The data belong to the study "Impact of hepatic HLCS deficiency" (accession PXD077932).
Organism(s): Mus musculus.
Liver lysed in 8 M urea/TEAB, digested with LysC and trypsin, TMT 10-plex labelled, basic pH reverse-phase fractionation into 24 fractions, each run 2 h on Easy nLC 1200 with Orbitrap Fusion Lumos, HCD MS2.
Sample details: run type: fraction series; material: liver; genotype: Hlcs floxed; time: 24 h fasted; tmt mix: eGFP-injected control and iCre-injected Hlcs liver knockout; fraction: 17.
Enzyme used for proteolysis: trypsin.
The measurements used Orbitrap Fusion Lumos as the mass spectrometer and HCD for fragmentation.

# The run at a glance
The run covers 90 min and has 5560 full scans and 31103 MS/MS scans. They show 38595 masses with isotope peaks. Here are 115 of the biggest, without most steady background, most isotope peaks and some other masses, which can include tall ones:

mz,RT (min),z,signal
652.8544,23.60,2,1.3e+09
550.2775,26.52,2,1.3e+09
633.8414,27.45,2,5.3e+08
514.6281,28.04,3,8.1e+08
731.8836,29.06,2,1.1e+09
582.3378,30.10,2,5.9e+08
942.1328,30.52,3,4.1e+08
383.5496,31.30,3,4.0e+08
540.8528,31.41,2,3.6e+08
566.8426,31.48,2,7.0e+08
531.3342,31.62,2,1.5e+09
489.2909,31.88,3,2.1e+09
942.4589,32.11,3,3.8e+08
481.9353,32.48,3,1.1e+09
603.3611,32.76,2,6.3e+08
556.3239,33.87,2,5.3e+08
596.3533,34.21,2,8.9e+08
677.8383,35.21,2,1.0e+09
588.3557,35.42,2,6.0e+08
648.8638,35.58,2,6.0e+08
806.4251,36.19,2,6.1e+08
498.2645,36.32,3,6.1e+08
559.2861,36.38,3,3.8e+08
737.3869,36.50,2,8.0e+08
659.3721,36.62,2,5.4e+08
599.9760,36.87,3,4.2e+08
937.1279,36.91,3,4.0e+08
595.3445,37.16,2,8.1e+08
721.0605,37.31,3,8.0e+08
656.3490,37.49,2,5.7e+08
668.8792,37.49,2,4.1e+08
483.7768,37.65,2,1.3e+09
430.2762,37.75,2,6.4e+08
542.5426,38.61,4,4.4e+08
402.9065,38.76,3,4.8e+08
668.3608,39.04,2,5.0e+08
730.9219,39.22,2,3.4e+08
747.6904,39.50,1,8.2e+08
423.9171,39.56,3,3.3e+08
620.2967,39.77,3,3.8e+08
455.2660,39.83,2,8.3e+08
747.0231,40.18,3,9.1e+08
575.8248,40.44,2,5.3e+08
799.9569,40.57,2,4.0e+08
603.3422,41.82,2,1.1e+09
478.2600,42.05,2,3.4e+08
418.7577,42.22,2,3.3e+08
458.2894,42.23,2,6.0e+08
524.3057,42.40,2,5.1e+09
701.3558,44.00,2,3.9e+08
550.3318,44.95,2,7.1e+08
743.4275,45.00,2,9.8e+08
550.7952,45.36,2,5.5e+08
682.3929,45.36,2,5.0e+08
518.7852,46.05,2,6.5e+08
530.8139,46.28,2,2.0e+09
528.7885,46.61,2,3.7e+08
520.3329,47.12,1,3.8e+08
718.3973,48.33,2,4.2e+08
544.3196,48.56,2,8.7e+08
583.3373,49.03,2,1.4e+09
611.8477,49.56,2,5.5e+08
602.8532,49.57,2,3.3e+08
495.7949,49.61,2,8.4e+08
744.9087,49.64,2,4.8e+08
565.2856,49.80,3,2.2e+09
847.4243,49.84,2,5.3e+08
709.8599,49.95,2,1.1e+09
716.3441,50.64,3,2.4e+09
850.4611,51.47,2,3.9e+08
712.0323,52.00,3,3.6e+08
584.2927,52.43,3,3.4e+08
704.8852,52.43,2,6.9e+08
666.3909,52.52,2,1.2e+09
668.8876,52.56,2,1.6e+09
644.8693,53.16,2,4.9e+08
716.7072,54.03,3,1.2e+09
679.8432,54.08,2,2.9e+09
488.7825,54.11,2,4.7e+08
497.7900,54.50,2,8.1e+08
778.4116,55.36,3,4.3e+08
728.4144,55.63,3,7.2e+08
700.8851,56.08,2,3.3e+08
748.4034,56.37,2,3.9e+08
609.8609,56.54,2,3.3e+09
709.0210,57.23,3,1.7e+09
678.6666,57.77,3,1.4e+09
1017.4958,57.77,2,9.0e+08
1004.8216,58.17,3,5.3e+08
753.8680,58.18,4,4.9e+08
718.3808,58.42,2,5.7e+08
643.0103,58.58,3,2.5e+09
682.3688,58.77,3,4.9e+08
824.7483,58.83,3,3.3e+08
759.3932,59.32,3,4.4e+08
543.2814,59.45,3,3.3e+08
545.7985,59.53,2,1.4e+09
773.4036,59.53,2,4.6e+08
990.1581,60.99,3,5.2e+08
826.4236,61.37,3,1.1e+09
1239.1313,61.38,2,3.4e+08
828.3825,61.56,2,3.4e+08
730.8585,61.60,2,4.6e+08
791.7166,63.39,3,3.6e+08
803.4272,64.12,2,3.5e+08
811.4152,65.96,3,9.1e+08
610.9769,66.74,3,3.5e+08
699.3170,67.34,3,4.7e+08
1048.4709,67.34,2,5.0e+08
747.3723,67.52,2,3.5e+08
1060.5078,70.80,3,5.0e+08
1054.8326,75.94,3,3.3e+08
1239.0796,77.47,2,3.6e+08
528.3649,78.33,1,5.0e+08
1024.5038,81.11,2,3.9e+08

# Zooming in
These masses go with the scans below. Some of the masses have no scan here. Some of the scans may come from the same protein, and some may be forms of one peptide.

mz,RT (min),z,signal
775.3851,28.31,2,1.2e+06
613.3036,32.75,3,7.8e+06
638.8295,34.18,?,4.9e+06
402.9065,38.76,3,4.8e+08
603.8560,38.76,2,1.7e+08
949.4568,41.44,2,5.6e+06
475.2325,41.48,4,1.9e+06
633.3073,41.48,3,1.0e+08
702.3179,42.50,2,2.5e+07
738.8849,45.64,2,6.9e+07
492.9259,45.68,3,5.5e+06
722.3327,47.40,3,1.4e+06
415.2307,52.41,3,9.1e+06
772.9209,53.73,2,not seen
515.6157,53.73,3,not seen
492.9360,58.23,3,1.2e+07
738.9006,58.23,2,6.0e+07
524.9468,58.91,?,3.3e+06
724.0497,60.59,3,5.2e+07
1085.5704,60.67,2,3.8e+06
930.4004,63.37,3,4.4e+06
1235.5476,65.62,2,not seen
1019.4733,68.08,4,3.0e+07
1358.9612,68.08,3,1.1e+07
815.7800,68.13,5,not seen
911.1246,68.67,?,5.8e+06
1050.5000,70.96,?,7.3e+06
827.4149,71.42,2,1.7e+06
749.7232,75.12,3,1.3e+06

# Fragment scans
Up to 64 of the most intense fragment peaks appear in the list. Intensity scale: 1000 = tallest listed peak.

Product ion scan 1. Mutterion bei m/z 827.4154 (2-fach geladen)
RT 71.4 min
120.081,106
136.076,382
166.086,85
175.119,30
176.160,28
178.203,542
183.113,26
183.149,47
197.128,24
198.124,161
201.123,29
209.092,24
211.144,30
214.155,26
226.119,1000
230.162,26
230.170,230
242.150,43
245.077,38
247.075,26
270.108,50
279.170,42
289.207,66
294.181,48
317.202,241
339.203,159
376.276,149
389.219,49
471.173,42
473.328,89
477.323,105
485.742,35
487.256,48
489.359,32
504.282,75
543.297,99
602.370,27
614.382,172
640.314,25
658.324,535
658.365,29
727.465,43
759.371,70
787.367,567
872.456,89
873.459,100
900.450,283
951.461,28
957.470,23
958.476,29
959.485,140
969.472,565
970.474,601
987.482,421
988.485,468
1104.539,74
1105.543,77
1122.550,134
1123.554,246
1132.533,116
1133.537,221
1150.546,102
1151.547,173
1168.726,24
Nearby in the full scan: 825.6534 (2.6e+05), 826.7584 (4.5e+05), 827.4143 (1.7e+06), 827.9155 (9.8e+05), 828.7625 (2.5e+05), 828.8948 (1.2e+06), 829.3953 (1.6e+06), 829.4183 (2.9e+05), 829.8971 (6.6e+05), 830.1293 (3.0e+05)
Suggested sequence: [TMT6plex]-SPEDELSYPQLF (99%)
Ion assignments: 120.081: imm(F), 136.076: imm(Y), 166.086: y1, 230.170: whole tag, 279.170: y2, 289.207: a1, 317.202: b1, 339.203: int. PQL, 389.219: y3-H2O, 471.173: int. PEDE, 487.256: y4-NH3, 504.282: y4, 543.297: b3, 640.314: b4-H2O, 658.324: b4, 759.371: a5, 787.367: b5, 872.456: a6, 900.450: b6, 959.485: a7, 969.472: b7-H2O, 970.474: b7-H2O M+1, 987.482: b7, 988.485: b7 M+1, 1122.550: a8, 1132.533: b8-H2O, 1150.546: b8

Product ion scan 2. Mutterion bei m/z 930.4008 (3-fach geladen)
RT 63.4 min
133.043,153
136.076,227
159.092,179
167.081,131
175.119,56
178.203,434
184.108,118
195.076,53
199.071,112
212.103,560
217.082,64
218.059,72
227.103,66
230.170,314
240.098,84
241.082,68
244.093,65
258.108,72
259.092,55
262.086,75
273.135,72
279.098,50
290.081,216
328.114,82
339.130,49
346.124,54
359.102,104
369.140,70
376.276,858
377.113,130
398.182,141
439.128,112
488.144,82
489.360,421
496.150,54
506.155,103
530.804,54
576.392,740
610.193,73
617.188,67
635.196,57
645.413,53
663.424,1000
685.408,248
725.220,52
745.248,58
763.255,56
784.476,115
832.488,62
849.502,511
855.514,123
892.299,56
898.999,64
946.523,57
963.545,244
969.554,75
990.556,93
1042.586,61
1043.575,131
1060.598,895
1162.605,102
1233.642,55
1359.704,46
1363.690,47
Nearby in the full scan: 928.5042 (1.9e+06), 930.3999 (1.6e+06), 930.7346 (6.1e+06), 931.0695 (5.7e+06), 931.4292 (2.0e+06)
Suggested sequence: C[Carbamidomethyl]ESEEQEDGGGC[Carbamidomethyl]YDIPNWSSLK[TMT6plex] (99%)
Ion assignments: 133.043: a1, 136.076: imm(Y), 159.092: imm(W), 184.108: int. PN-CO, 199.071: int. ES-H2O, 212.103: int. PN, 217.082: int. ES, 218.059: int. GC[Carbamidomethyl], 230.170: whole tag, 240.098: int. EQ-H2O, 241.082: int. EE-H2O, 258.108: int. EQ, 259.092: int. EE, 262.086: a2, 279.098: int. YD, 290.081: b2, 328.114: int. ESE-H2O, 346.124: int. ESE, 359.102: b3-H2O, 376.276: y1, 377.113: b3, 398.182: int. PNW, 439.128: int. C[Carbamidomethyl]YD, 488.144: b4-H2O, 489.360: y2, 496.150: int. GC[Carbamidomethyl]YD, 506.155: b4, 530.804: y7^2, 576.392: y3, 617.188: b5-H2O, 635.196: b5, 645.413: y4-H2O, 663.424: y4, 745.248: b6-H2O, 763.255: b6, 849.502: y5, 892.299: b7, 946.523: y6-NH3, 963.545: y6, 1042.586: y7-H2O, 1043.575: y7-NH3, 1060.598: y7

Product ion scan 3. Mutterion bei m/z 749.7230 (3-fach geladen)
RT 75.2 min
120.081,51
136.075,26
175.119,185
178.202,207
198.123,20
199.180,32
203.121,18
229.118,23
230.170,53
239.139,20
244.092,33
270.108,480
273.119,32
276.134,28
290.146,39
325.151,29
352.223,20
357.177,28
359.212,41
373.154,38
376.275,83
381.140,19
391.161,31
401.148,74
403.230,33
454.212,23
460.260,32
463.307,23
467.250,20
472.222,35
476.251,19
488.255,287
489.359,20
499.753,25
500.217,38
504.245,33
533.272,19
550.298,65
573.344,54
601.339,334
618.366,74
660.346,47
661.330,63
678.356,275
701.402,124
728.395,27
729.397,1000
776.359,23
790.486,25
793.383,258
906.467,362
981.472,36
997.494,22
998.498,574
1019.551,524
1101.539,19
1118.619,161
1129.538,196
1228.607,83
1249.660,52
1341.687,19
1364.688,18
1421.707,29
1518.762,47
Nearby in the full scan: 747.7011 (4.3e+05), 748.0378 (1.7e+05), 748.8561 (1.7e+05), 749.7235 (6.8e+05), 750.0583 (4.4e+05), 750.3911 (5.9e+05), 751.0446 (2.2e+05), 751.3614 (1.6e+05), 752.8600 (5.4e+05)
Suggested sequence: [TMT6plex]-EEIQPGDMVIIDQFIDR (99%)
Ion assignments: 120.081: imm(F), 175.119: y1, 229.118: int. ID, 230.170: whole tag, 244.092: int. DQ, 270.108: int. PGD, 273.119: y2-NH3, 276.134: int. QF, 290.146: y2, 357.177: int. IDQ, 359.212: b1, 391.161: int. DQF, 401.148: int. PGDM, 403.230: y3, 460.260: a2, 488.255: b2, 500.217: int. PGDMV, 504.245: int. IDQF, 533.272: y4-NH3, 550.298: y4, 573.344: a3, 601.339: b3, 660.346: y5-H2O, 661.330: y5-NH3, 678.356: y5, 701.402: a4, 729.397: b4, 776.359: y6-NH3, 793.383: y6, 906.467: y7, 981.472: b7-NH3, 998.498: b7, 1019.551: y8, 1101.539: a8, 1118.619: y9, 1129.538: b8, 1228.607: b9, 1249.660: y10, 1341.687: b10, 1364.688: y11, 1421.707: y12, 1518.762: y13

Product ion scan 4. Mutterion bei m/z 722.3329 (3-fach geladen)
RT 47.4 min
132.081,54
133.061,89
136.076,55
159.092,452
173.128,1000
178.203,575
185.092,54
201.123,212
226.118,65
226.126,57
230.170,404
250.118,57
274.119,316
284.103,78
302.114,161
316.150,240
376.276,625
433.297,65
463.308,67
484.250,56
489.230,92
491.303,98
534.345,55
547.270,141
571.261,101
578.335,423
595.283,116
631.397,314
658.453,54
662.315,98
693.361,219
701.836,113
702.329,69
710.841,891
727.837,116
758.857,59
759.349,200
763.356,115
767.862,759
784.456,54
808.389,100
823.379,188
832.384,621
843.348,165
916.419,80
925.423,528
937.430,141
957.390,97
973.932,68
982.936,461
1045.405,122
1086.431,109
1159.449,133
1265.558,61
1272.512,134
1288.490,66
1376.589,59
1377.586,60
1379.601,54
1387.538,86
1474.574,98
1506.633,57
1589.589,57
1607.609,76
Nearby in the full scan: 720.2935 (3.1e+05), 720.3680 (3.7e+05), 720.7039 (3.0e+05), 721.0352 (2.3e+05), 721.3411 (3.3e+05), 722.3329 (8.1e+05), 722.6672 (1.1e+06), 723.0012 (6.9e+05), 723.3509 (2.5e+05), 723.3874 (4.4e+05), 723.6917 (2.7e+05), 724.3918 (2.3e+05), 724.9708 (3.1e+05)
Suggested sequence: SLDWENPTEREDDSDK[TMT6plex] (99%)
Ion assignments: 159.092: imm(W), 173.128: a2, 201.123: b2, 230.170: whole tag, 274.119: int. DW-CO, 302.114: int. DW, 316.150: b3, 376.276: y1, 484.250: int. PTER, 491.303: y2, 547.270: y7^2, 578.335: y3, 662.315: y9^2, 693.361: y4, 701.836: y10-H2O^2, 702.329: y10-NH3^2, 710.841: y10^2, 758.857: y11-H2O^2, 759.349: y11-NH3^2, 767.862: y11^2, 808.389: y5, 823.379: y12-H2O^2, 832.384: y12^2, 916.419: y13-H2O^2, 925.423: y13^2, 937.430: y6, 973.932: y14-H2O^2, 982.936: y14^2

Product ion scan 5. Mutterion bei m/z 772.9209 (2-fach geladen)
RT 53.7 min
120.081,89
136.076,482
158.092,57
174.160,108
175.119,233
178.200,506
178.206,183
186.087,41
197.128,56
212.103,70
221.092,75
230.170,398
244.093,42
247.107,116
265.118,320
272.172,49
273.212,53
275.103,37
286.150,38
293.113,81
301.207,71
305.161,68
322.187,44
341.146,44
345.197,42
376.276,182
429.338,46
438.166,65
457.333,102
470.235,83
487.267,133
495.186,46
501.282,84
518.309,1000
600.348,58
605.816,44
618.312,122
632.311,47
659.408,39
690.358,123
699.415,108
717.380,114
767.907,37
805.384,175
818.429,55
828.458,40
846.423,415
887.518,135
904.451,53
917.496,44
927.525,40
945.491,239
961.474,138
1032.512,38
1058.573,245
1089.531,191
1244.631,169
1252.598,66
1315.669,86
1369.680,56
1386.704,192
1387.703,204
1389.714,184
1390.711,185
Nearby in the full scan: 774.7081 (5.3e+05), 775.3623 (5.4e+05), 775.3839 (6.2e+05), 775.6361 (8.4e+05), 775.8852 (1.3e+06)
Suggested sequence: [TMT6plex]-AGEMVEVLPSQR (99%)
Ion assignments: 158.092: y1-NH3, 175.119: y1, 230.170: whole tag, 273.212: a1, 286.150: y2-NH3, 301.207: b1, 470.235: y4-NH3, 487.267: b3, 600.348: y5, 618.312: b4, 699.415: y6, 717.380: b5, 818.429: a6, 828.458: y7, 846.423: b6, 917.496: a7, 927.525: y8, 945.491: b7, 1058.573: b8, 1244.631: y11

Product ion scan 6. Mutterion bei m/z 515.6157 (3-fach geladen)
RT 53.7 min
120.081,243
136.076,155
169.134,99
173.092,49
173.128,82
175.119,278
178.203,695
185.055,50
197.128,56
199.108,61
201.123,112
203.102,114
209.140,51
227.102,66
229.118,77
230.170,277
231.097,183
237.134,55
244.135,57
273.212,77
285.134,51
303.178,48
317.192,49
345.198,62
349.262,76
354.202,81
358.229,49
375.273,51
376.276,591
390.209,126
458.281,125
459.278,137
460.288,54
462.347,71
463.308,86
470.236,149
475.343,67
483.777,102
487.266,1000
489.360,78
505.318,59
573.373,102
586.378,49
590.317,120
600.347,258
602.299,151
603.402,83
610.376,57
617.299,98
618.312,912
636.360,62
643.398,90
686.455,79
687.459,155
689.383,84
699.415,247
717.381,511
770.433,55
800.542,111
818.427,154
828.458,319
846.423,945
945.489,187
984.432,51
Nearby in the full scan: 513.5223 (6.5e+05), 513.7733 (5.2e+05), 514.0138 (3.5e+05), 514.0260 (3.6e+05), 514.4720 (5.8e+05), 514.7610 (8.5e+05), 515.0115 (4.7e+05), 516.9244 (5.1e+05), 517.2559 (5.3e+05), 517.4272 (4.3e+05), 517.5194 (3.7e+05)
Same neutral mass as scan 5, at another charge and at about the same time. Recurring here: scan 5's b4, b5, b6, b7, y1, y5, y6 and y7.
Suggested sequence: [TMT6plex]-AGEMVEVLPSQR (99%)
Ion assignments: 175.119: y1, 201.123: int. VE-CO, 229.118: int. VE, 230.170: whole tag, 244.135: y4^2, 273.212: a1, 303.178: y2, 358.229: b2, 390.209: y3, 459.278: a3, 470.236: y4-NH3, 590.317: a4, 600.347: y5, 618.312: b4, 689.383: a5, 699.415: y6, 717.381: b5, 818.427: a6, 828.458: y7, 846.423: b6, 945.489: b7

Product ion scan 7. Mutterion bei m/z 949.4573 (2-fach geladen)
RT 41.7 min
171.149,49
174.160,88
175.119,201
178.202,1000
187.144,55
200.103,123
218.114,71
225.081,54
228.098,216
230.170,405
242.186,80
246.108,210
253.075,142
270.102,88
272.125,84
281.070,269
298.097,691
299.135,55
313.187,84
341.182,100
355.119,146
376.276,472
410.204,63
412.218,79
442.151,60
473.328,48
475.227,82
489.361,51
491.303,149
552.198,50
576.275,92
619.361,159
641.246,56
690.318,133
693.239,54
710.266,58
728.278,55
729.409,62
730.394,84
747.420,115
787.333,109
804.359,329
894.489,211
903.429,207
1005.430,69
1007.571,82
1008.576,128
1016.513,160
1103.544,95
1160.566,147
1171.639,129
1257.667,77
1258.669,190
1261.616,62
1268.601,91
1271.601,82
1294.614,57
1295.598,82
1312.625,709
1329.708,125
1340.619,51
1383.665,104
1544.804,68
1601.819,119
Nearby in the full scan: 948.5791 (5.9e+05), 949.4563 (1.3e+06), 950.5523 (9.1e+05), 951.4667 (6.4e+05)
Suggested sequence: C[Carbamidomethyl]HGSQASYLFQQDK[TMT6plex] (99%)
Ion assignments: 230.170: whole tag, 270.102: a2, 298.097: b2, 355.119: b3, 376.276: y1, 442.151: b4, 491.303: y2, 552.198: b5-H2O, 619.361: y3, 641.246: b6, 710.266: b7-H2O, 728.278: b7, 729.409: y4-H2O, 730.394: y4-NH3, 747.420: y4, 894.489: y5, 1007.571: y6, 1257.667: y8

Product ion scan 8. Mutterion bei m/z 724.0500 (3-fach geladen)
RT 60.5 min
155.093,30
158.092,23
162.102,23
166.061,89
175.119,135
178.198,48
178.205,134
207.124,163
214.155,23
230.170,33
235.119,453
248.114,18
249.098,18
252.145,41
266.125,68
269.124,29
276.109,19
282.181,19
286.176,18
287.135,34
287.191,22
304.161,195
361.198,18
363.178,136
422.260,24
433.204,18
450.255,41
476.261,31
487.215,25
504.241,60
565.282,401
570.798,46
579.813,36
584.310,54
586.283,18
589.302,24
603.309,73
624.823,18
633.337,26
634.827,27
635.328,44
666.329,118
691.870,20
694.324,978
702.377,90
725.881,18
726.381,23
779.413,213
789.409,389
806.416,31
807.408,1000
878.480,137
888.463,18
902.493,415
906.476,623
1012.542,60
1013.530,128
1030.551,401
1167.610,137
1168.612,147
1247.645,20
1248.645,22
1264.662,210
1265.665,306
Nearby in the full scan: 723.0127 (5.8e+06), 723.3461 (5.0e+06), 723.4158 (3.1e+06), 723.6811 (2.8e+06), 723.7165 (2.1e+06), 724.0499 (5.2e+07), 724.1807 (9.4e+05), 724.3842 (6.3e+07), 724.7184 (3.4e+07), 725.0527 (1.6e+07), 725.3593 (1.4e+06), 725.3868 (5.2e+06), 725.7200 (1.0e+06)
Suggested sequence: [TMT6plex]-GYDELVPHQISVVAEER (99%)
Ion assignments: 158.092: y1-NH3, 175.119: y1, 207.124: int. PH-CO, 230.170: whole tag, 235.119: int. PH, 266.125: int. HQ, 286.176: int. SVV, 287.135: y2-NH3, 287.191: b1, 304.161: y2, 363.178: int. PHQ, 422.260: a2, 433.204: y3, 450.255: b2, 476.261: int. PHQI, 487.215: y4-NH3, 504.241: y4, 565.282: b3, 570.798: b8^2, 584.310: y10^2, 586.283: y5-NH3, 603.309: y5, 634.827: b9^2, 666.329: a4, 694.324: b4, 702.377: y6, 725.881: b11-H2O^2, 726.381: b11-H2O^2 M+1, 779.413: a5, 789.409: y7, 807.408: b5, 878.480: a6, 888.463: b6-H2O, 902.493: y8, 906.476: b6, 1012.542: y9-H2O, 1013.530: y9-NH3, 1030.551: y9, 1167.610: y10, 1168.612: y10 M+1, 1247.645: y11-NH3, 1248.645: y11-NH3 M+1, 1264.662: y11, 1265.665: y11 M+1

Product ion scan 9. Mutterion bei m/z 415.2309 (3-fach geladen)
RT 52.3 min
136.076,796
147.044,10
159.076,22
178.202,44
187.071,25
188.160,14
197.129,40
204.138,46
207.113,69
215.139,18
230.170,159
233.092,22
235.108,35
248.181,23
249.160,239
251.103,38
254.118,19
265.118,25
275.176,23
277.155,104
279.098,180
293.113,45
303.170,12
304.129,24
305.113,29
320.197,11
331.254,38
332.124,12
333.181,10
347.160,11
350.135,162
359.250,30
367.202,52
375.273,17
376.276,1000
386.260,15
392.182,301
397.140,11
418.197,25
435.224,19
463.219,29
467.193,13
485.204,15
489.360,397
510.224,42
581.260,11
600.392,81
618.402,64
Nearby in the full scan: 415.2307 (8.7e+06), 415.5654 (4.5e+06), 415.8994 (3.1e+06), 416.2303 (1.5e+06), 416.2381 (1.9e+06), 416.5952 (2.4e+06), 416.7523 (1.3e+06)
Suggested sequence: LYDAYELK[TMT6plex] (99%)
Ion assignments: 136.076: imm(Y), 159.076: int. DA-CO, 187.071: int. DA, 207.113: int. AY-CO, 230.170: whole tag, 235.108: int. AY, 249.160: a2, 251.103: int. YD-CO, 265.118: int. YE-CO, 277.155: b2, 279.098: int. YD, 293.113: int. YE, 350.135: int. YDA, 359.250: y1-NH3, 376.276: y1, 392.182: b3, 435.224: a4, 463.219: b4, 489.360: y2, 600.392: y3-H2O, 618.402: y3

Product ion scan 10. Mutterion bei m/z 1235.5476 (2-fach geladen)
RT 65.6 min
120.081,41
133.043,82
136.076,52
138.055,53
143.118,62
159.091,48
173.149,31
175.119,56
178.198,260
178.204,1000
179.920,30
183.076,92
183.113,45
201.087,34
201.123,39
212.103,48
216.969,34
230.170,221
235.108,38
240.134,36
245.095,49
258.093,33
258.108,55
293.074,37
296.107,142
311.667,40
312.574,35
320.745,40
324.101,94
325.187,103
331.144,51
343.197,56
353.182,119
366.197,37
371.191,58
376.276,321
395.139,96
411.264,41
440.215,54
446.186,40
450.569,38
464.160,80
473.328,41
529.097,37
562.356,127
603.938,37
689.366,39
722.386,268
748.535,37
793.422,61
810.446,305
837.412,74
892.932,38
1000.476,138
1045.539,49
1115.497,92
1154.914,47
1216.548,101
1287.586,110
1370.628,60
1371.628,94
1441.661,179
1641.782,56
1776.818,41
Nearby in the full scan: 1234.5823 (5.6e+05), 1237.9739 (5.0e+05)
Suggested sequence: EAGIC[Carbamidomethyl]YASIAM[Oxidation]ATDYDC[Carbamidomethyl]WK[TMT6plex] (99%)
Ion assignments: 133.043: imm(C(cam)), 136.076: imm(Y), 159.091: imm(W), 183.076: b2-H2O, 201.087: b2, 230.170: whole tag, 258.108: b3, 331.144: int. GIC[Carbamidomethyl], 343.197: a4, 353.182: b4-H2O, 371.191: b4, 376.276: y1, 395.139: int. C[Carbamidomethyl]YA, 562.356: y2, 722.386: y3, 837.412: y4, 1000.476: y5, 1115.497: y6, 1216.548: y7, 1287.586: y8, 1370.628: y9-CH4SO, 1371.628: y9-CH4SO M+1, 1441.661: y10-CH4SO, 1641.782: y12-CH4SO, 1776.818: y13

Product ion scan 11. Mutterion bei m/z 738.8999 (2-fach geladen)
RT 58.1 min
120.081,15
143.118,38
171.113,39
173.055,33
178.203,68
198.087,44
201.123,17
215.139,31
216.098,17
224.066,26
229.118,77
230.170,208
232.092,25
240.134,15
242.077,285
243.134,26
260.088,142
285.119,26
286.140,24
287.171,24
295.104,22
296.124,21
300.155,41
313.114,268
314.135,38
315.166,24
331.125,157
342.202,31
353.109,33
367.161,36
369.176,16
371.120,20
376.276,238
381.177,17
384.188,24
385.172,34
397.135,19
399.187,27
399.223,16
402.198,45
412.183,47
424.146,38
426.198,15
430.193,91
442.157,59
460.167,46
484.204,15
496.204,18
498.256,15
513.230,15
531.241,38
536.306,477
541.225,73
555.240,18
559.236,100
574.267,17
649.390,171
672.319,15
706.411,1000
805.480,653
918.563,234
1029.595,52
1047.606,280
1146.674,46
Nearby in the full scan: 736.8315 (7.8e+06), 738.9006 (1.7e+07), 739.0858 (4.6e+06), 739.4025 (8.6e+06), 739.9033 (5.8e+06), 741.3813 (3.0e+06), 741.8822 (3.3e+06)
Suggested sequence: DGSAVEIVGLC[Carbamidomethyl]K[TMT6plex] (99%)
Ion assignments: 143.118: int. AV-CO, 171.113: int. AV, 173.055: b2, 198.087: int. GSA-H2O, 201.123: int. VE-CO, 215.139: int. EI-CO, 216.098: int. GSA, 229.118: int. VE, 230.170: whole tag, 232.092: a3, 242.077: b3-H2O, 243.134: int. EI, 260.088: b3, 300.155: int. AVE, 313.114: b4-H2O, 315.166: int. GSAV, 331.125: b4, 342.202: int. VEI, 376.276: y1, 399.223: int. EIVG, 402.198: a5, 412.183: b5-H2O, 430.193: b5, 531.241: a6, 536.306: y2, 541.225: b6-H2O, 559.236: b6, 649.390: y3, 672.319: b7, 706.411: y4, 805.480: y5, 918.563: y6, 1029.595: y7-H2O, 1047.606: y7, 1146.674: y8

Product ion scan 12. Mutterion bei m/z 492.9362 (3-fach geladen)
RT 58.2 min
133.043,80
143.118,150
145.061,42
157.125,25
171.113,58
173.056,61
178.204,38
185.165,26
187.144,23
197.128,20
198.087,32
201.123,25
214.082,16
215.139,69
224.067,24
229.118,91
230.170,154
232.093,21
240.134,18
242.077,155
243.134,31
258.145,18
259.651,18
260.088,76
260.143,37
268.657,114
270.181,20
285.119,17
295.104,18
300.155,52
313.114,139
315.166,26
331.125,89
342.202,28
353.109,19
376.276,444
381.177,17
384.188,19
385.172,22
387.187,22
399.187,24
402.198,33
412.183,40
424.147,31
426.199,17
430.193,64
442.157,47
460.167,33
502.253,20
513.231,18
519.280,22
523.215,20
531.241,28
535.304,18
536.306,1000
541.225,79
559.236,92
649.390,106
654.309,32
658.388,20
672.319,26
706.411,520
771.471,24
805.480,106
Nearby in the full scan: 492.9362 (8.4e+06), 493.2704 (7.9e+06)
Same neutral mass as scan 11, in a different charge state and at about the same time. Recurring here: scan 11's b5, b6, b7, y1, y2, y3, y4 and y5.
Suggested sequence: DGSAVEIVGLC[Carbamidomethyl]K[TMT6plex] (99%)
Ion assignments: 133.043: imm(C(cam)), 143.118: int. AV-CO, 145.061: a2, 171.113: int. AV, 173.056: b2, 201.123: int. VE-CO, 215.139: int. EI-CO, 229.118: int. VE, 230.170: whole tag, 232.093: a3, 240.134: int. SAV-H2O, 242.077: b3-H2O, 243.134: int. EI, 258.145: int. SAV, 260.088: b3, 260.143: y2-NH3^2, 268.657: y2^2, 270.181: int. IVG, 300.155: int. AVE, 313.114: b4-H2O, 315.166: int. GSAV, 331.125: b4, 342.202: int. VEI, 376.276: y1, 387.187: int. SAVE, 402.198: a5, 412.183: b5-H2O, 430.193: b5, 519.280: y2-NH3, 531.241: a6, 536.306: y2, 541.225: b6-H2O, 559.236: b6, 649.390: y3, 654.309: b7-H2O, 672.319: b7, 706.411: y4, 805.480: y5

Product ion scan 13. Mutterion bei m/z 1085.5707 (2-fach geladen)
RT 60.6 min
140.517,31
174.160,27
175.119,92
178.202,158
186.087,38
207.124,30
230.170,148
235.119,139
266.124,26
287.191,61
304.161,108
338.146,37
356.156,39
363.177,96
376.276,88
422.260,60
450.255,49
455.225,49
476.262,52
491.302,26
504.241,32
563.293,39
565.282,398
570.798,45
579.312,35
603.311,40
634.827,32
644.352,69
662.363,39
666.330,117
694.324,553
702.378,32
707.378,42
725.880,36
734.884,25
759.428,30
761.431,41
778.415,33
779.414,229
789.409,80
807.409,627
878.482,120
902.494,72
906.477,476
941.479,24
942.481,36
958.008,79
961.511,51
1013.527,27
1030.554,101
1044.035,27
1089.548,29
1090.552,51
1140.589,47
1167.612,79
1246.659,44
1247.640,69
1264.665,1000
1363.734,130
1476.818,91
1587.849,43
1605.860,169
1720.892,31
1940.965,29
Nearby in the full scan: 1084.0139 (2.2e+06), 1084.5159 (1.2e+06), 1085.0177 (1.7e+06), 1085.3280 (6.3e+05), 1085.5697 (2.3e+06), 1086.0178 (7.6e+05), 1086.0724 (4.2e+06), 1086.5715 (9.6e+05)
The same neutral mass as scan 8, at another charge and at about the same time. Recurring here: that scan's y4, y5, y6, y7, y8, y9, y10 and y11.
Suggested sequence: [TMT6plex]-GYDELVPHQISVVAEER (99%)
Ion assignments: 175.119: y1, 207.124: int. PH-CO, 230.170: whole tag, 235.119: int. PH, 266.124: int. HQ, 287.191: b1, 304.161: y2, 363.177: int. PHQ, 422.260: a2, 450.255: b2, 476.262: int. PHQI, 504.241: y4, 563.293: int. PHQIS, 565.282: b3, 570.798: b8^2, 603.311: y5, 634.827: b9^2, 662.363: int. PHQISV, 666.330: a4, 694.324: b4, 702.378: y6, 725.880: b11-H2O^2, 734.884: b11^2, 779.414: a5, 789.409: y7, 807.409: b5, 878.482: a6, 902.494: y8, 906.477: b6, 942.481: y16^2, 1013.527: y9-NH3, 1030.554: y9, 1140.589: b8, 1167.612: y10, 1246.659: y11-H2O, 1247.640: y11-NH3, 1264.665: y11, 1363.734: y12, 1476.818: y13, 1587.849: y14-H2O, 1605.860: y14, 1720.892: y15

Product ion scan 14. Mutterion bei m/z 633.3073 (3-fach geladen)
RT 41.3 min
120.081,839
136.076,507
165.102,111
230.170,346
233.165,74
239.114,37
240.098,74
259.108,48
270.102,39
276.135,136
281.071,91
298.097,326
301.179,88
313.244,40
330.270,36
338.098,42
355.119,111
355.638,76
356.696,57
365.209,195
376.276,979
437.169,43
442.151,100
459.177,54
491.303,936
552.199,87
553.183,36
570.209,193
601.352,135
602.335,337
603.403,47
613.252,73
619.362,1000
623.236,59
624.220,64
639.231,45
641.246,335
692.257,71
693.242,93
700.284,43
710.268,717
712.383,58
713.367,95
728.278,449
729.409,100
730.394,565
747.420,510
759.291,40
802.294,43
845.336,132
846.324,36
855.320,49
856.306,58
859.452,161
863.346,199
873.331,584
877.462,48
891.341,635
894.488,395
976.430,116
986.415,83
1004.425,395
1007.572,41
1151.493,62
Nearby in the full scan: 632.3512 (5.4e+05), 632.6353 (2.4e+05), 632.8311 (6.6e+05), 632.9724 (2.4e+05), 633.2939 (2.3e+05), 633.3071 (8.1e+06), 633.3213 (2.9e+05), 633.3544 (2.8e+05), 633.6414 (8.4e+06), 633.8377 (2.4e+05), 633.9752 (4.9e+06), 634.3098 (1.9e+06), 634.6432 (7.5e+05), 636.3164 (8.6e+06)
The same neutral mass as scan 7, at another charge and at about the same time. Shared peaks include scan 7's b6, b7, y1, y2, y3, y4, y5 and y6.
Suggested sequence: C[Carbamidomethyl]HGSQASYLFQQDK[TMT6plex] (99%)
Ion assignments: 120.081: imm(F), 136.076: imm(Y), 230.170: whole tag, 270.102: a2, 276.135: int. FQ, 298.097: b2, 301.179: y3-H2O^2, 355.119: b3, 355.638: b7-H2O^2, 365.209: y4-H2O^2, 376.276: y1, 437.169: b8-H2O^2, 442.151: b4, 491.303: y2, 552.199: b5-H2O, 553.183: b5-NH3, 570.209: b5, 601.352: y3-H2O, 602.335: y3-NH3, 613.252: a6, 619.362: y3, 623.236: b6-H2O, 624.220: b6-NH3, 641.246: b6, 700.284: a7, 710.268: b7-H2O, 728.278: b7, 729.409: y4-H2O, 730.394: y4-NH3, 747.420: y4, 863.346: a8, 873.331: b8-H2O, 877.462: y5-NH3, 891.341: b8, 894.488: y5, 976.430: a9, 986.415: b9-H2O, 1004.425: b9, 1007.572: y6, 1151.493: b10

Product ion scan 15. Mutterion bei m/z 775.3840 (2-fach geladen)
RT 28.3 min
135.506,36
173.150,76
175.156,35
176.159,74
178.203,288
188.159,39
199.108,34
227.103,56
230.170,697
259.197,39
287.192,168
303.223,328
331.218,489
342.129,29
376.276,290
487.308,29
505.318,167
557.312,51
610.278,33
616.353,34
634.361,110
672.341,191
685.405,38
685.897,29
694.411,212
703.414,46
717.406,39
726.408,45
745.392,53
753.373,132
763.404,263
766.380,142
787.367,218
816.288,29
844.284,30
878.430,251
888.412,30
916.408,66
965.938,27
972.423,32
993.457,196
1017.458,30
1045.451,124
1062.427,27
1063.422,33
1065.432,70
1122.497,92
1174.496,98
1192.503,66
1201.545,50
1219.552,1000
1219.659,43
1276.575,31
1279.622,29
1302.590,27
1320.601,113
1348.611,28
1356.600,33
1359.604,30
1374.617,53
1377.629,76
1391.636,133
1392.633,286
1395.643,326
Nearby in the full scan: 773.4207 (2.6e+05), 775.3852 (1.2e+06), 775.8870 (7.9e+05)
Suggested sequence: [TMT6plex]-TPEDDEEEK[TMT6plex] (99%)
Ion assignments: 199.108: int. PE-CO, 227.103: int. PE, 230.170: whole tag, 303.223: a1, 331.218: b1, 342.129: int. PED, 376.276: y1, 487.308: y2-H2O, 505.318: y2, 557.312: b3, 610.278: y8^2, 616.353: y3-H2O, 634.361: y3, 672.341: b4, 745.392: y4-H2O, 763.404: y4, 766.380: precursor-H2O^2, 787.367: b5, 878.430: y5, 888.412: a6, 916.408: b6, 993.457: y6, 1017.458: a7, 1045.451: b7, 1122.497: y7, 1174.496: b8, 1201.545: y8-H2O, 1219.552: y8

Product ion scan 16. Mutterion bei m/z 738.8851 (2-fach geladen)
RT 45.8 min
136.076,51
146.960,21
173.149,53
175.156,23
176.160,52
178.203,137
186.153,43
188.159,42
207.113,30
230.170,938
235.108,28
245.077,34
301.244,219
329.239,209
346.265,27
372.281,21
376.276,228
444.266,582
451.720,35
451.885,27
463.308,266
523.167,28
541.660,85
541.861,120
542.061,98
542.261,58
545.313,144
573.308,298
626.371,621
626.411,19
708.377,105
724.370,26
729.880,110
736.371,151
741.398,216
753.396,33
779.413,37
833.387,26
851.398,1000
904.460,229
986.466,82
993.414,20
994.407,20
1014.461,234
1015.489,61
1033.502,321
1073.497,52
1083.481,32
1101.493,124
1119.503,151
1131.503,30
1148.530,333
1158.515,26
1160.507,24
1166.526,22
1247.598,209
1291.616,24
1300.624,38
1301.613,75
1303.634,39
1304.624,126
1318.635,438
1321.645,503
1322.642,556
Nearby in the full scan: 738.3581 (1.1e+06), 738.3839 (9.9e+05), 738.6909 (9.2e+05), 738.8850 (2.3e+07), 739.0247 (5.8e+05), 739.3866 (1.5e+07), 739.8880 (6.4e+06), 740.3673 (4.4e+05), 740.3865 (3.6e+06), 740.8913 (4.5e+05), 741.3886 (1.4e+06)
Suggested sequence: [TMT6plex]-VDEYDYSK[TMT6plex] (99%)
Ion assignments: 136.076: imm(Y), 230.170: whole tag, 245.077: int. DE, 301.244: a1, 329.239: b1, 376.276: y1, 444.266: b2, 463.308: y2, 523.167: int. DEYD, 545.313: a3, 573.308: b3, 626.371: y3, 708.377: a4, 724.370: y4-NH3, 729.880: precursor-H2O^2, 736.371: b4, 741.398: y4, 833.387: b5-H2O, 851.398: b5, 904.460: y5, 986.466: a6, 1014.461: b6, 1015.489: y6-H2O, 1033.502: y6, 1073.497: a7, 1083.481: b7-H2O, 1101.493: b7, 1131.503: y7-NH3, 1148.530: y7

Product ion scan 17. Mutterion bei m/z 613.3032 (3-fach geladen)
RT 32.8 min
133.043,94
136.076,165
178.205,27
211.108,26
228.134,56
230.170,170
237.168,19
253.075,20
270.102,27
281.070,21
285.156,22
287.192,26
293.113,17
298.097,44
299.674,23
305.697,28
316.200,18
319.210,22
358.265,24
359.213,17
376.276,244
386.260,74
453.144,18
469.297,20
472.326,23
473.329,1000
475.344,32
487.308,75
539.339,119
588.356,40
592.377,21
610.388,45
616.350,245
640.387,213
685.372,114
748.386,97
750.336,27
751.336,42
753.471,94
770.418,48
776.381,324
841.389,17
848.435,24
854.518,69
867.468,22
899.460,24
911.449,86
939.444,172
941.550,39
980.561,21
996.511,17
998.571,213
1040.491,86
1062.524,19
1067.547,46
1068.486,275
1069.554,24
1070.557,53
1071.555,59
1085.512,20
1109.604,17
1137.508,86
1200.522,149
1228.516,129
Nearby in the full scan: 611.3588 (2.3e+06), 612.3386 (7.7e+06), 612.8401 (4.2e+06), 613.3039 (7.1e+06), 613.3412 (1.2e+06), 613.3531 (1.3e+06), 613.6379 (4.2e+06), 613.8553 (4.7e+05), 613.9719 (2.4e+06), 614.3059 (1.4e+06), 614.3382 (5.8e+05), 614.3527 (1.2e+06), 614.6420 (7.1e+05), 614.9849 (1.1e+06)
Suggested sequence: [TMT6plex]-GVTEC[Carbamidomethyl]YEC[Carbamidomethyl]HPK[TMT6plex] (99%)
Ion assignments: 133.043: imm(C(cam)), 136.076: imm(Y), 230.170: whole tag, 237.168: y2^2, 270.102: int. C[Carbamidomethyl]H-CO, 287.192: b1, 293.113: int. YE, 298.097: int. C[Carbamidomethyl]H, 305.697: y3^2, 358.265: a2, 376.276: y1, 386.260: b2, 453.144: int. EC[Carbamidomethyl]Y, 469.297: b3-H2O, 473.329: y2, 487.308: b3, 588.356: a4, 592.377: y3-H2O, 610.388: y3, 616.350: b4, 748.386: a5, 770.418: y4, 776.381: b5, 899.460: y5, 911.449: a6, 939.444: b6, 1040.491: a7, 1062.524: y6, 1068.486: b7, 1200.522: a8, 1228.516: b8

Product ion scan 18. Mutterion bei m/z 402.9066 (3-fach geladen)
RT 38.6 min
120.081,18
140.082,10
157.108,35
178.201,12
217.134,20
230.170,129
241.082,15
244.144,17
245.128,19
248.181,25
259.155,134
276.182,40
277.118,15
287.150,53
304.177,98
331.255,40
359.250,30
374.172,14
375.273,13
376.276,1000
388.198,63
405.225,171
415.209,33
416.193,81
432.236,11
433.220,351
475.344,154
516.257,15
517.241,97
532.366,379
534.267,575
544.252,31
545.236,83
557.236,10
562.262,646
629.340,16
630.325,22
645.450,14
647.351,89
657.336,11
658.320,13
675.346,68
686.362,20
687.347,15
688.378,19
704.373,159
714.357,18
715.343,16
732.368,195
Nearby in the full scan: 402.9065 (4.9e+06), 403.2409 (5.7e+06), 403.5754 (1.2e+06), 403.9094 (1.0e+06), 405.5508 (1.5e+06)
Suggested sequence: RFEELGVK[TMT6plex] (99%)
Ion assignments: 120.081: imm(F), 230.170: whole tag, 276.182: a2, 277.118: int. FE, 287.150: b2-NH3, 304.177: b2, 359.250: y1-NH3, 376.276: y1, 405.225: a3, 415.209: b3-H2O, 416.193: b3-NH3, 433.220: b3, 475.344: y2, 532.366: y3, 534.267: a4, 544.252: b4-H2O, 545.236: b4-NH3, 562.262: b4, 645.450: y4, 647.351: a5, 657.336: b5-H2O, 658.320: b5-NH3, 675.346: b5, 704.373: a6, 714.357: b6-H2O, 715.343: b6-NH3, 732.368: b6

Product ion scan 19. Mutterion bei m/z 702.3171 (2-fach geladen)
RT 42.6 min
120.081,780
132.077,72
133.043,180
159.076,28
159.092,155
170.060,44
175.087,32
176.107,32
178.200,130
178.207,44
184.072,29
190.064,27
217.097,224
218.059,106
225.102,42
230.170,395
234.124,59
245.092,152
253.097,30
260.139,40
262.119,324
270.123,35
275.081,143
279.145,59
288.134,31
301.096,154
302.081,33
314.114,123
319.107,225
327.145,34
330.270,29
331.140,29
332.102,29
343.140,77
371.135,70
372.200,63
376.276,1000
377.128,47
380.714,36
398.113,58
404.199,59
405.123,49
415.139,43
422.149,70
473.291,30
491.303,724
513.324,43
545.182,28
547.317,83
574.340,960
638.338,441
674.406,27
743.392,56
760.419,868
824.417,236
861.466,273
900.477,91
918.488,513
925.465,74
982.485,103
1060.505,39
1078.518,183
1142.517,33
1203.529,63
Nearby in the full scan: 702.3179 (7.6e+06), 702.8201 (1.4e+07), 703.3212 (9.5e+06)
Suggested sequence: FNC[Carbamidomethyl]GTWM[Oxidation]DK[TMT6plex] (99%)
Ion assignments: 120.081: imm(F), 133.043: imm(C(cam)), 159.076: int. GT, 159.092: imm(W), 190.064: int. C[Carbamidomethyl]G-CO, 218.059: int. C[Carbamidomethyl]G, 230.170: whole tag, 234.124: a2, 245.092: b2-NH3, 260.139: int. TW-CO, 262.119: b2, 270.123: int. TW-H2O, 275.081: int. NC[Carbamidomethyl], 288.134: int. TW, 301.096: int. C[Carbamidomethyl]GT-H2O, 319.107: int. C[Carbamidomethyl]GT, 332.102: int. NC[Carbamidomethyl]G, 376.276: y1, 404.199: y4-NH3^2, 405.123: b3-NH3, 422.149: b3, 473.291: y2-H2O, 491.303: y2, 574.340: y3-CH4SO, 638.338: y3, 760.419: y4-CH4SO, 824.417: y4, 861.466: y5-CH4SO, 918.488: y6-CH4SO, 925.465: y5, 982.485: y6, 1078.518: y7-CH4SO, 1142.517: y7

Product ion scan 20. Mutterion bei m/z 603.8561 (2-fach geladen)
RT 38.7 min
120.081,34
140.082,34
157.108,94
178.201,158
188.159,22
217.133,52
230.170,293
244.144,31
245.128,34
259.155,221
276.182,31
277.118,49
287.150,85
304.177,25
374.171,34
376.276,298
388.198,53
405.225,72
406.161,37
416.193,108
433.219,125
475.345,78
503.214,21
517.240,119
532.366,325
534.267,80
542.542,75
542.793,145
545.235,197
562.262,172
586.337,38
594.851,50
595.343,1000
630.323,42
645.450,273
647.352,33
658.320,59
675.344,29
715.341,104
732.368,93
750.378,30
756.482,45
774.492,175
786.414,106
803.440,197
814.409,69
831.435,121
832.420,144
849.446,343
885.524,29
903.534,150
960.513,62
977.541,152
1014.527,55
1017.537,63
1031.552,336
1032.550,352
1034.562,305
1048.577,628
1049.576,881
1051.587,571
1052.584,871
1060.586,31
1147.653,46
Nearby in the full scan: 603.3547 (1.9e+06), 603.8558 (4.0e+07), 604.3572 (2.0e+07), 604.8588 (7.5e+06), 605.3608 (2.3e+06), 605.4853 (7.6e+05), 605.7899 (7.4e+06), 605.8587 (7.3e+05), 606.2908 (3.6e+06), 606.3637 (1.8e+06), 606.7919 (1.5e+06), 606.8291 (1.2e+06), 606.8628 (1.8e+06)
The same neutral mass as scan 18, at another charge and at about the same time. The peaks in common include that scan's b3, b4, b5, b6, y1, y2, y3 and y4.
Suggested sequence: RFEELGVK[TMT6plex] (99%)
Ion assignments: 120.081: imm(F), 230.170: whole tag, 276.182: a2, 287.150: b2-NH3, 304.177: b2, 376.276: y1, 405.225: a3, 406.161: int. FEE, 416.193: b3-NH3, 433.219: b3, 475.345: y2, 532.366: y3, 534.267: a4, 545.235: b4-NH3, 562.262: b4, 594.851: precursor-H2O^2, 595.343: precursor-NH3^2, 645.450: y4, 647.352: a5, 658.320: b5-NH3, 675.344: b5, 715.341: b6-NH3, 732.368: b6, 756.482: y5-H2O, 774.492: y5, 803.440: a7, 814.409: b7-NH3, 831.435: b7, 885.524: y6-H2O, 903.534: y6

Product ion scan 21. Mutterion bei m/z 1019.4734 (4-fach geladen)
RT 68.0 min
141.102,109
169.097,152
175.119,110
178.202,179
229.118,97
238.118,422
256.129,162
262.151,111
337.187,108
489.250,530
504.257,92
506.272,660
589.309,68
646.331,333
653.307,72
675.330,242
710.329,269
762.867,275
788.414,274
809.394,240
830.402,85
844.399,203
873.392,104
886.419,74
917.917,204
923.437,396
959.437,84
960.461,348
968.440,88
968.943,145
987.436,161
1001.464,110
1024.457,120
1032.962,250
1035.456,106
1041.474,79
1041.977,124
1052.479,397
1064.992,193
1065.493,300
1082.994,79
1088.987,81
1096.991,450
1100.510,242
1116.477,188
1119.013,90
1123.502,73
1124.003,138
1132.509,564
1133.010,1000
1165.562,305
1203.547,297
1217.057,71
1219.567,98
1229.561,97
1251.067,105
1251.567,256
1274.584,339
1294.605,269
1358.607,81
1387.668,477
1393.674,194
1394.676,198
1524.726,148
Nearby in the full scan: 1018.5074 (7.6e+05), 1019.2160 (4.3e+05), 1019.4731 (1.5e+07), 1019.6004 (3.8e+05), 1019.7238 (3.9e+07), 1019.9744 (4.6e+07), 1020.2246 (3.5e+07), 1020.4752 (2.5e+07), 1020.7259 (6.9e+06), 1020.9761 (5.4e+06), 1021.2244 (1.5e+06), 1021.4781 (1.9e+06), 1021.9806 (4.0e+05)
Suggested sequence: [TMT6plex]-GSDWLGDQDAIHYM[Oxidation]TEQAPASVVELENYGM[Oxidation]PFSR (99%)
Ion assignments: 141.102: int. AP-CO, 169.097: int. AP, 175.119: y1, 229.118: int. VE, 238.118: int. PAS-H2O, 256.129: int. PAS, 262.151: y2, 489.250: b3, 506.272: y4, 589.309: y5-CH4SO, 646.331: y6-CH4SO, 653.307: y5, 675.330: b4, 710.329: y6, 762.867: b12^2, 788.414: b5, 809.394: y7-CH4SO, 844.399: b13^2, 873.392: y7, 917.917: b14^2, 923.437: y8-CH4SO, 959.437: b15-H2O^2, 960.461: b7, 968.440: b15^2, 968.943: b15^2 M+1, 987.436: y8, 1024.457: b16-NH3^2, 1032.962: b16^2, 1052.479: y9-CH4SO, 1096.991: b17^2, 1116.477: y9, 1123.502: b18-H2O^2, 1124.003: b18-NH3^2, 1132.509: b18^2, 1133.010: b18^2 M+1, 1165.562: y10-CH4SO, 1203.547: b9, 1229.561: y10, 1251.067: b21-H2O^2, 1251.567: b21-NH3^2, 1274.584: b10, 1294.605: y11-CH4SO, 1358.607: y11, 1387.668: b11, 1393.674: y12-CH4SO, 1394.676: y12-CH4SO M+1, 1524.726: b12

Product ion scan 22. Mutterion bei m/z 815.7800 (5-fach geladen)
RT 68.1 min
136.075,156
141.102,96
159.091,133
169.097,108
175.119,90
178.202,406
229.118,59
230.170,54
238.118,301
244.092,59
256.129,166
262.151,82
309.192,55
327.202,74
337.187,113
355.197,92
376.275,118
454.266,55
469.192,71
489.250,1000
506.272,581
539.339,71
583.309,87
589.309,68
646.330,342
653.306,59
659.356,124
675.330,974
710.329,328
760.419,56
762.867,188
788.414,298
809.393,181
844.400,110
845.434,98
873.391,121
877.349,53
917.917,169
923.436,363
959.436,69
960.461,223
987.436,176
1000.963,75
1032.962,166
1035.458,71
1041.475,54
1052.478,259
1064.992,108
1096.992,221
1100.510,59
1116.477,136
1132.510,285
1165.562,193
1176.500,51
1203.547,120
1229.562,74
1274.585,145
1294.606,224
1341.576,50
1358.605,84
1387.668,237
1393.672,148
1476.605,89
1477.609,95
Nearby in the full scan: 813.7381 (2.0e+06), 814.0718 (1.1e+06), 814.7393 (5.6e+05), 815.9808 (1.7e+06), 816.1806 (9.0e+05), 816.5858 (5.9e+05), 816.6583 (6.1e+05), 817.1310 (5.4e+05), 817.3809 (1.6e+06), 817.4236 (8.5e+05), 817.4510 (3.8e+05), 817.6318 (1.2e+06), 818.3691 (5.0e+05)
Same neutral mass as scan 21, at another charge and at about the same time. The peaks in common include that scan's y4, y5, y6, y7, y8, y9, y10 and y11.
Suggested sequence: [TMT6plex]-GSDWLGDQDAIHYM[Oxidation]TEQAPASVVELENYGM[Oxidation]PFSR (99%)
Ion assignments: 136.075: imm(Y), 141.102: int. AP-CO, 159.091: imm(W), 169.097: int. AP, 175.119: y1, 229.118: int. VE, 230.170: whole tag, 238.118: int. PAS-H2O, 244.092: int. DQ, 256.129: int. PAS, 262.151: y2, 355.197: int. PASV, 454.266: int. PASVV, 489.250: b3, 506.272: y4, 583.309: int. PASVVE, 589.309: y5-CH4SO, 646.330: y6-CH4SO, 653.306: y5, 675.330: b4, 710.329: y6, 760.419: a5, 762.867: b12^2, 788.414: b5, 809.393: y7-CH4SO, 844.400: b13^2, 845.434: b6, 873.391: y7, 917.917: b14^2, 923.436: y8-CH4SO, 959.436: b15-H2O^2, 960.461: b7, 987.436: y8, 1032.962: b16^2, 1052.478: y9-CH4SO, 1096.992: b17^2, 1116.477: y9, 1132.510: b18^2, 1165.562: y10-CH4SO, 1203.547: b9, 1229.562: y10, 1274.585: b10, 1294.606: y11-CH4SO, 1341.576: y11-NH3, 1358.605: y11, 1387.668: b11, 1393.672: y12-CH4SO

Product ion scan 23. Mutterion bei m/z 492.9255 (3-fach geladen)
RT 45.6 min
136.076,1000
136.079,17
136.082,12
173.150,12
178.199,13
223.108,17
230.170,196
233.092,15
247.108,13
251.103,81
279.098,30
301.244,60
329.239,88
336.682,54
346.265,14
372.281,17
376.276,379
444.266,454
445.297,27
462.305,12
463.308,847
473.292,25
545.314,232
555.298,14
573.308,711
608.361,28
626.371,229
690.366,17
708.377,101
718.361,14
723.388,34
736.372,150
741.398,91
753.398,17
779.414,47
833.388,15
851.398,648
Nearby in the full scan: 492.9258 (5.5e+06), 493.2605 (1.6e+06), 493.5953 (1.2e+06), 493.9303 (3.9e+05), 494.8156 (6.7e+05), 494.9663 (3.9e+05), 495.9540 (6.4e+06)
The same neutral mass as scan 16, at another charge and at about the same time. Shared peaks include that scan's b2, b3, b4, b5, y1, y2, y3 and y4.
Suggested sequence: [TMT6plex]-VDEYDYSK[TMT6plex] (99%)
Ion assignments: 136.076: imm(Y), 223.108: int. YS-CO, 230.170: whole tag, 233.092: int. YS-H2O, 251.103: int. YS, 279.098: int. YD, 301.244: a1, 329.239: b1, 376.276: y1, 444.266: b2, 445.297: y2-H2O, 463.308: y2, 545.314: a3, 555.298: b3-H2O, 573.308: b3, 608.361: y3-H2O, 626.371: y3, 708.377: a4, 718.361: b4-H2O, 723.388: y4-H2O, 736.372: b4, 741.398: y4, 833.388: b5-H2O, 851.398: b5

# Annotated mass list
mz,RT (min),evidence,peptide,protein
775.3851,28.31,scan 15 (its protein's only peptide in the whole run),[TMT6plex]-TPEDDEEEK[TMT6plex],Spg7 (rests on one peptide)
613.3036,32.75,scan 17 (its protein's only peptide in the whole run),[TMT6plex]-GVTEC[Carbamidomethyl]YEC[Carbamidomethyl]HPK[TMT6plex],Uba2 (rests on one peptide)
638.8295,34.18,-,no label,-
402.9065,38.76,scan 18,RFEELGVK[TMT6plex],Glo1
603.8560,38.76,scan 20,RFEELGVK[TMT6plex],Glo1
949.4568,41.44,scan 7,C[Carbamidomethyl]HGSQASYLFQQDK[TMT6plex],Csad
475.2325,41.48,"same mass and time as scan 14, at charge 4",C[Carbamidomethyl]HGSQASYLFQQDK[TMT6plex],Csad
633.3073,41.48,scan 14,C[Carbamidomethyl]HGSQASYLFQQDK[TMT6plex],Csad
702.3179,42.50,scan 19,FNC[Carbamidomethyl]GTWM[Oxidation]DK[TMT6plex],Agl
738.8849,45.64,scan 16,[TMT6plex]-VDEYDYSK[TMT6plex],Sdha
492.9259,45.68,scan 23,[TMT6plex]-VDEYDYSK[TMT6plex],Sdha
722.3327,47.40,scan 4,SLDWENPTEREDDSDK[TMT6plex],Agl
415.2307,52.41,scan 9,LYDAYELK[TMT6plex],Anxa5
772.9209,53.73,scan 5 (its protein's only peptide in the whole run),[TMT6plex]-AGEMVEVLPSQR,Sec14l4 (rests on one peptide)
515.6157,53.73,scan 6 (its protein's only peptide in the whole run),[TMT6plex]-AGEMVEVLPSQR,Sec14l4 (rests on one peptide)
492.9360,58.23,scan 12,DGSAVEIVGLC[Carbamidomethyl]K[TMT6plex],Agl
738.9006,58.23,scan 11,DGSAVEIVGLC[Carbamidomethyl]K[TMT6plex],Agl
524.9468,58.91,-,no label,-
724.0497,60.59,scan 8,[TMT6plex]-GYDELVPHQISVVAEER,Agl
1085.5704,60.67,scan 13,[TMT6plex]-GYDELVPHQISVVAEER,Agl
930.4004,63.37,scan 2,C[Carbamidomethyl]ESEEQEDGGGC[Carbamidomethyl]YDIPNWSSLK[TMT6plex],Agl
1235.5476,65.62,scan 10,EAGIC[Carbamidomethyl]YASIAM[Oxidation]ATDYDC[Carbamidomethyl]WK[TMT6plex],Mtap
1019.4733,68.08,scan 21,[TMT6plex]-GSDWLGDQDAIHYM[Oxidation]TEQAPASVVELENYGM[Oxidation]PFSR,Sdha
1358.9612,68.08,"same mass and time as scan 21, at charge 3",[TMT6plex]-GSDWLGDQDAIHYM[Oxidation]TEQAPASVVELENYGM[Oxidation]PFSR,Sdha
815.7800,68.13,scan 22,[TMT6plex]-GSDWLGDQDAIHYM[Oxidation]TEQAPASVVELENYGM[Oxidation]PFSR,Sdha
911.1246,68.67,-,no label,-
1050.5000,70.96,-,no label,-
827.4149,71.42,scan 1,[TMT6plex]-SPEDELSYPQLF,Slc25a20
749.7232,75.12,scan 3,[TMT6plex]-EEIQPGDMVIIDQFIDR,Mtap

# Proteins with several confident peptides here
- Scans 2, 4, 8, 11, 12, 13 and 19: 5 peptides of Glycogen debranching enzyme (Agl, F8VPN4). These scans cover residues 64-79, 659-675, 911-932, 1254-1262 and 1280-1291 of its 1532 residues.
- Scans 3 and 10: 2 peptides of S-methyl-5'-thioadenosine phosphorylase (Mtap, Q9CQ65). These scans cover residues 100-116 and 207-225 of its 283 residues.
- Scans 16, 21, 22 and 23: 2 peptides of Succinate dehydrogenase [ubiquinone] flavoprotein subunit, mitochondrial (Sdha, Q8K2B3). These scans cover residues 129-162 and 601-608 of its 664 residues.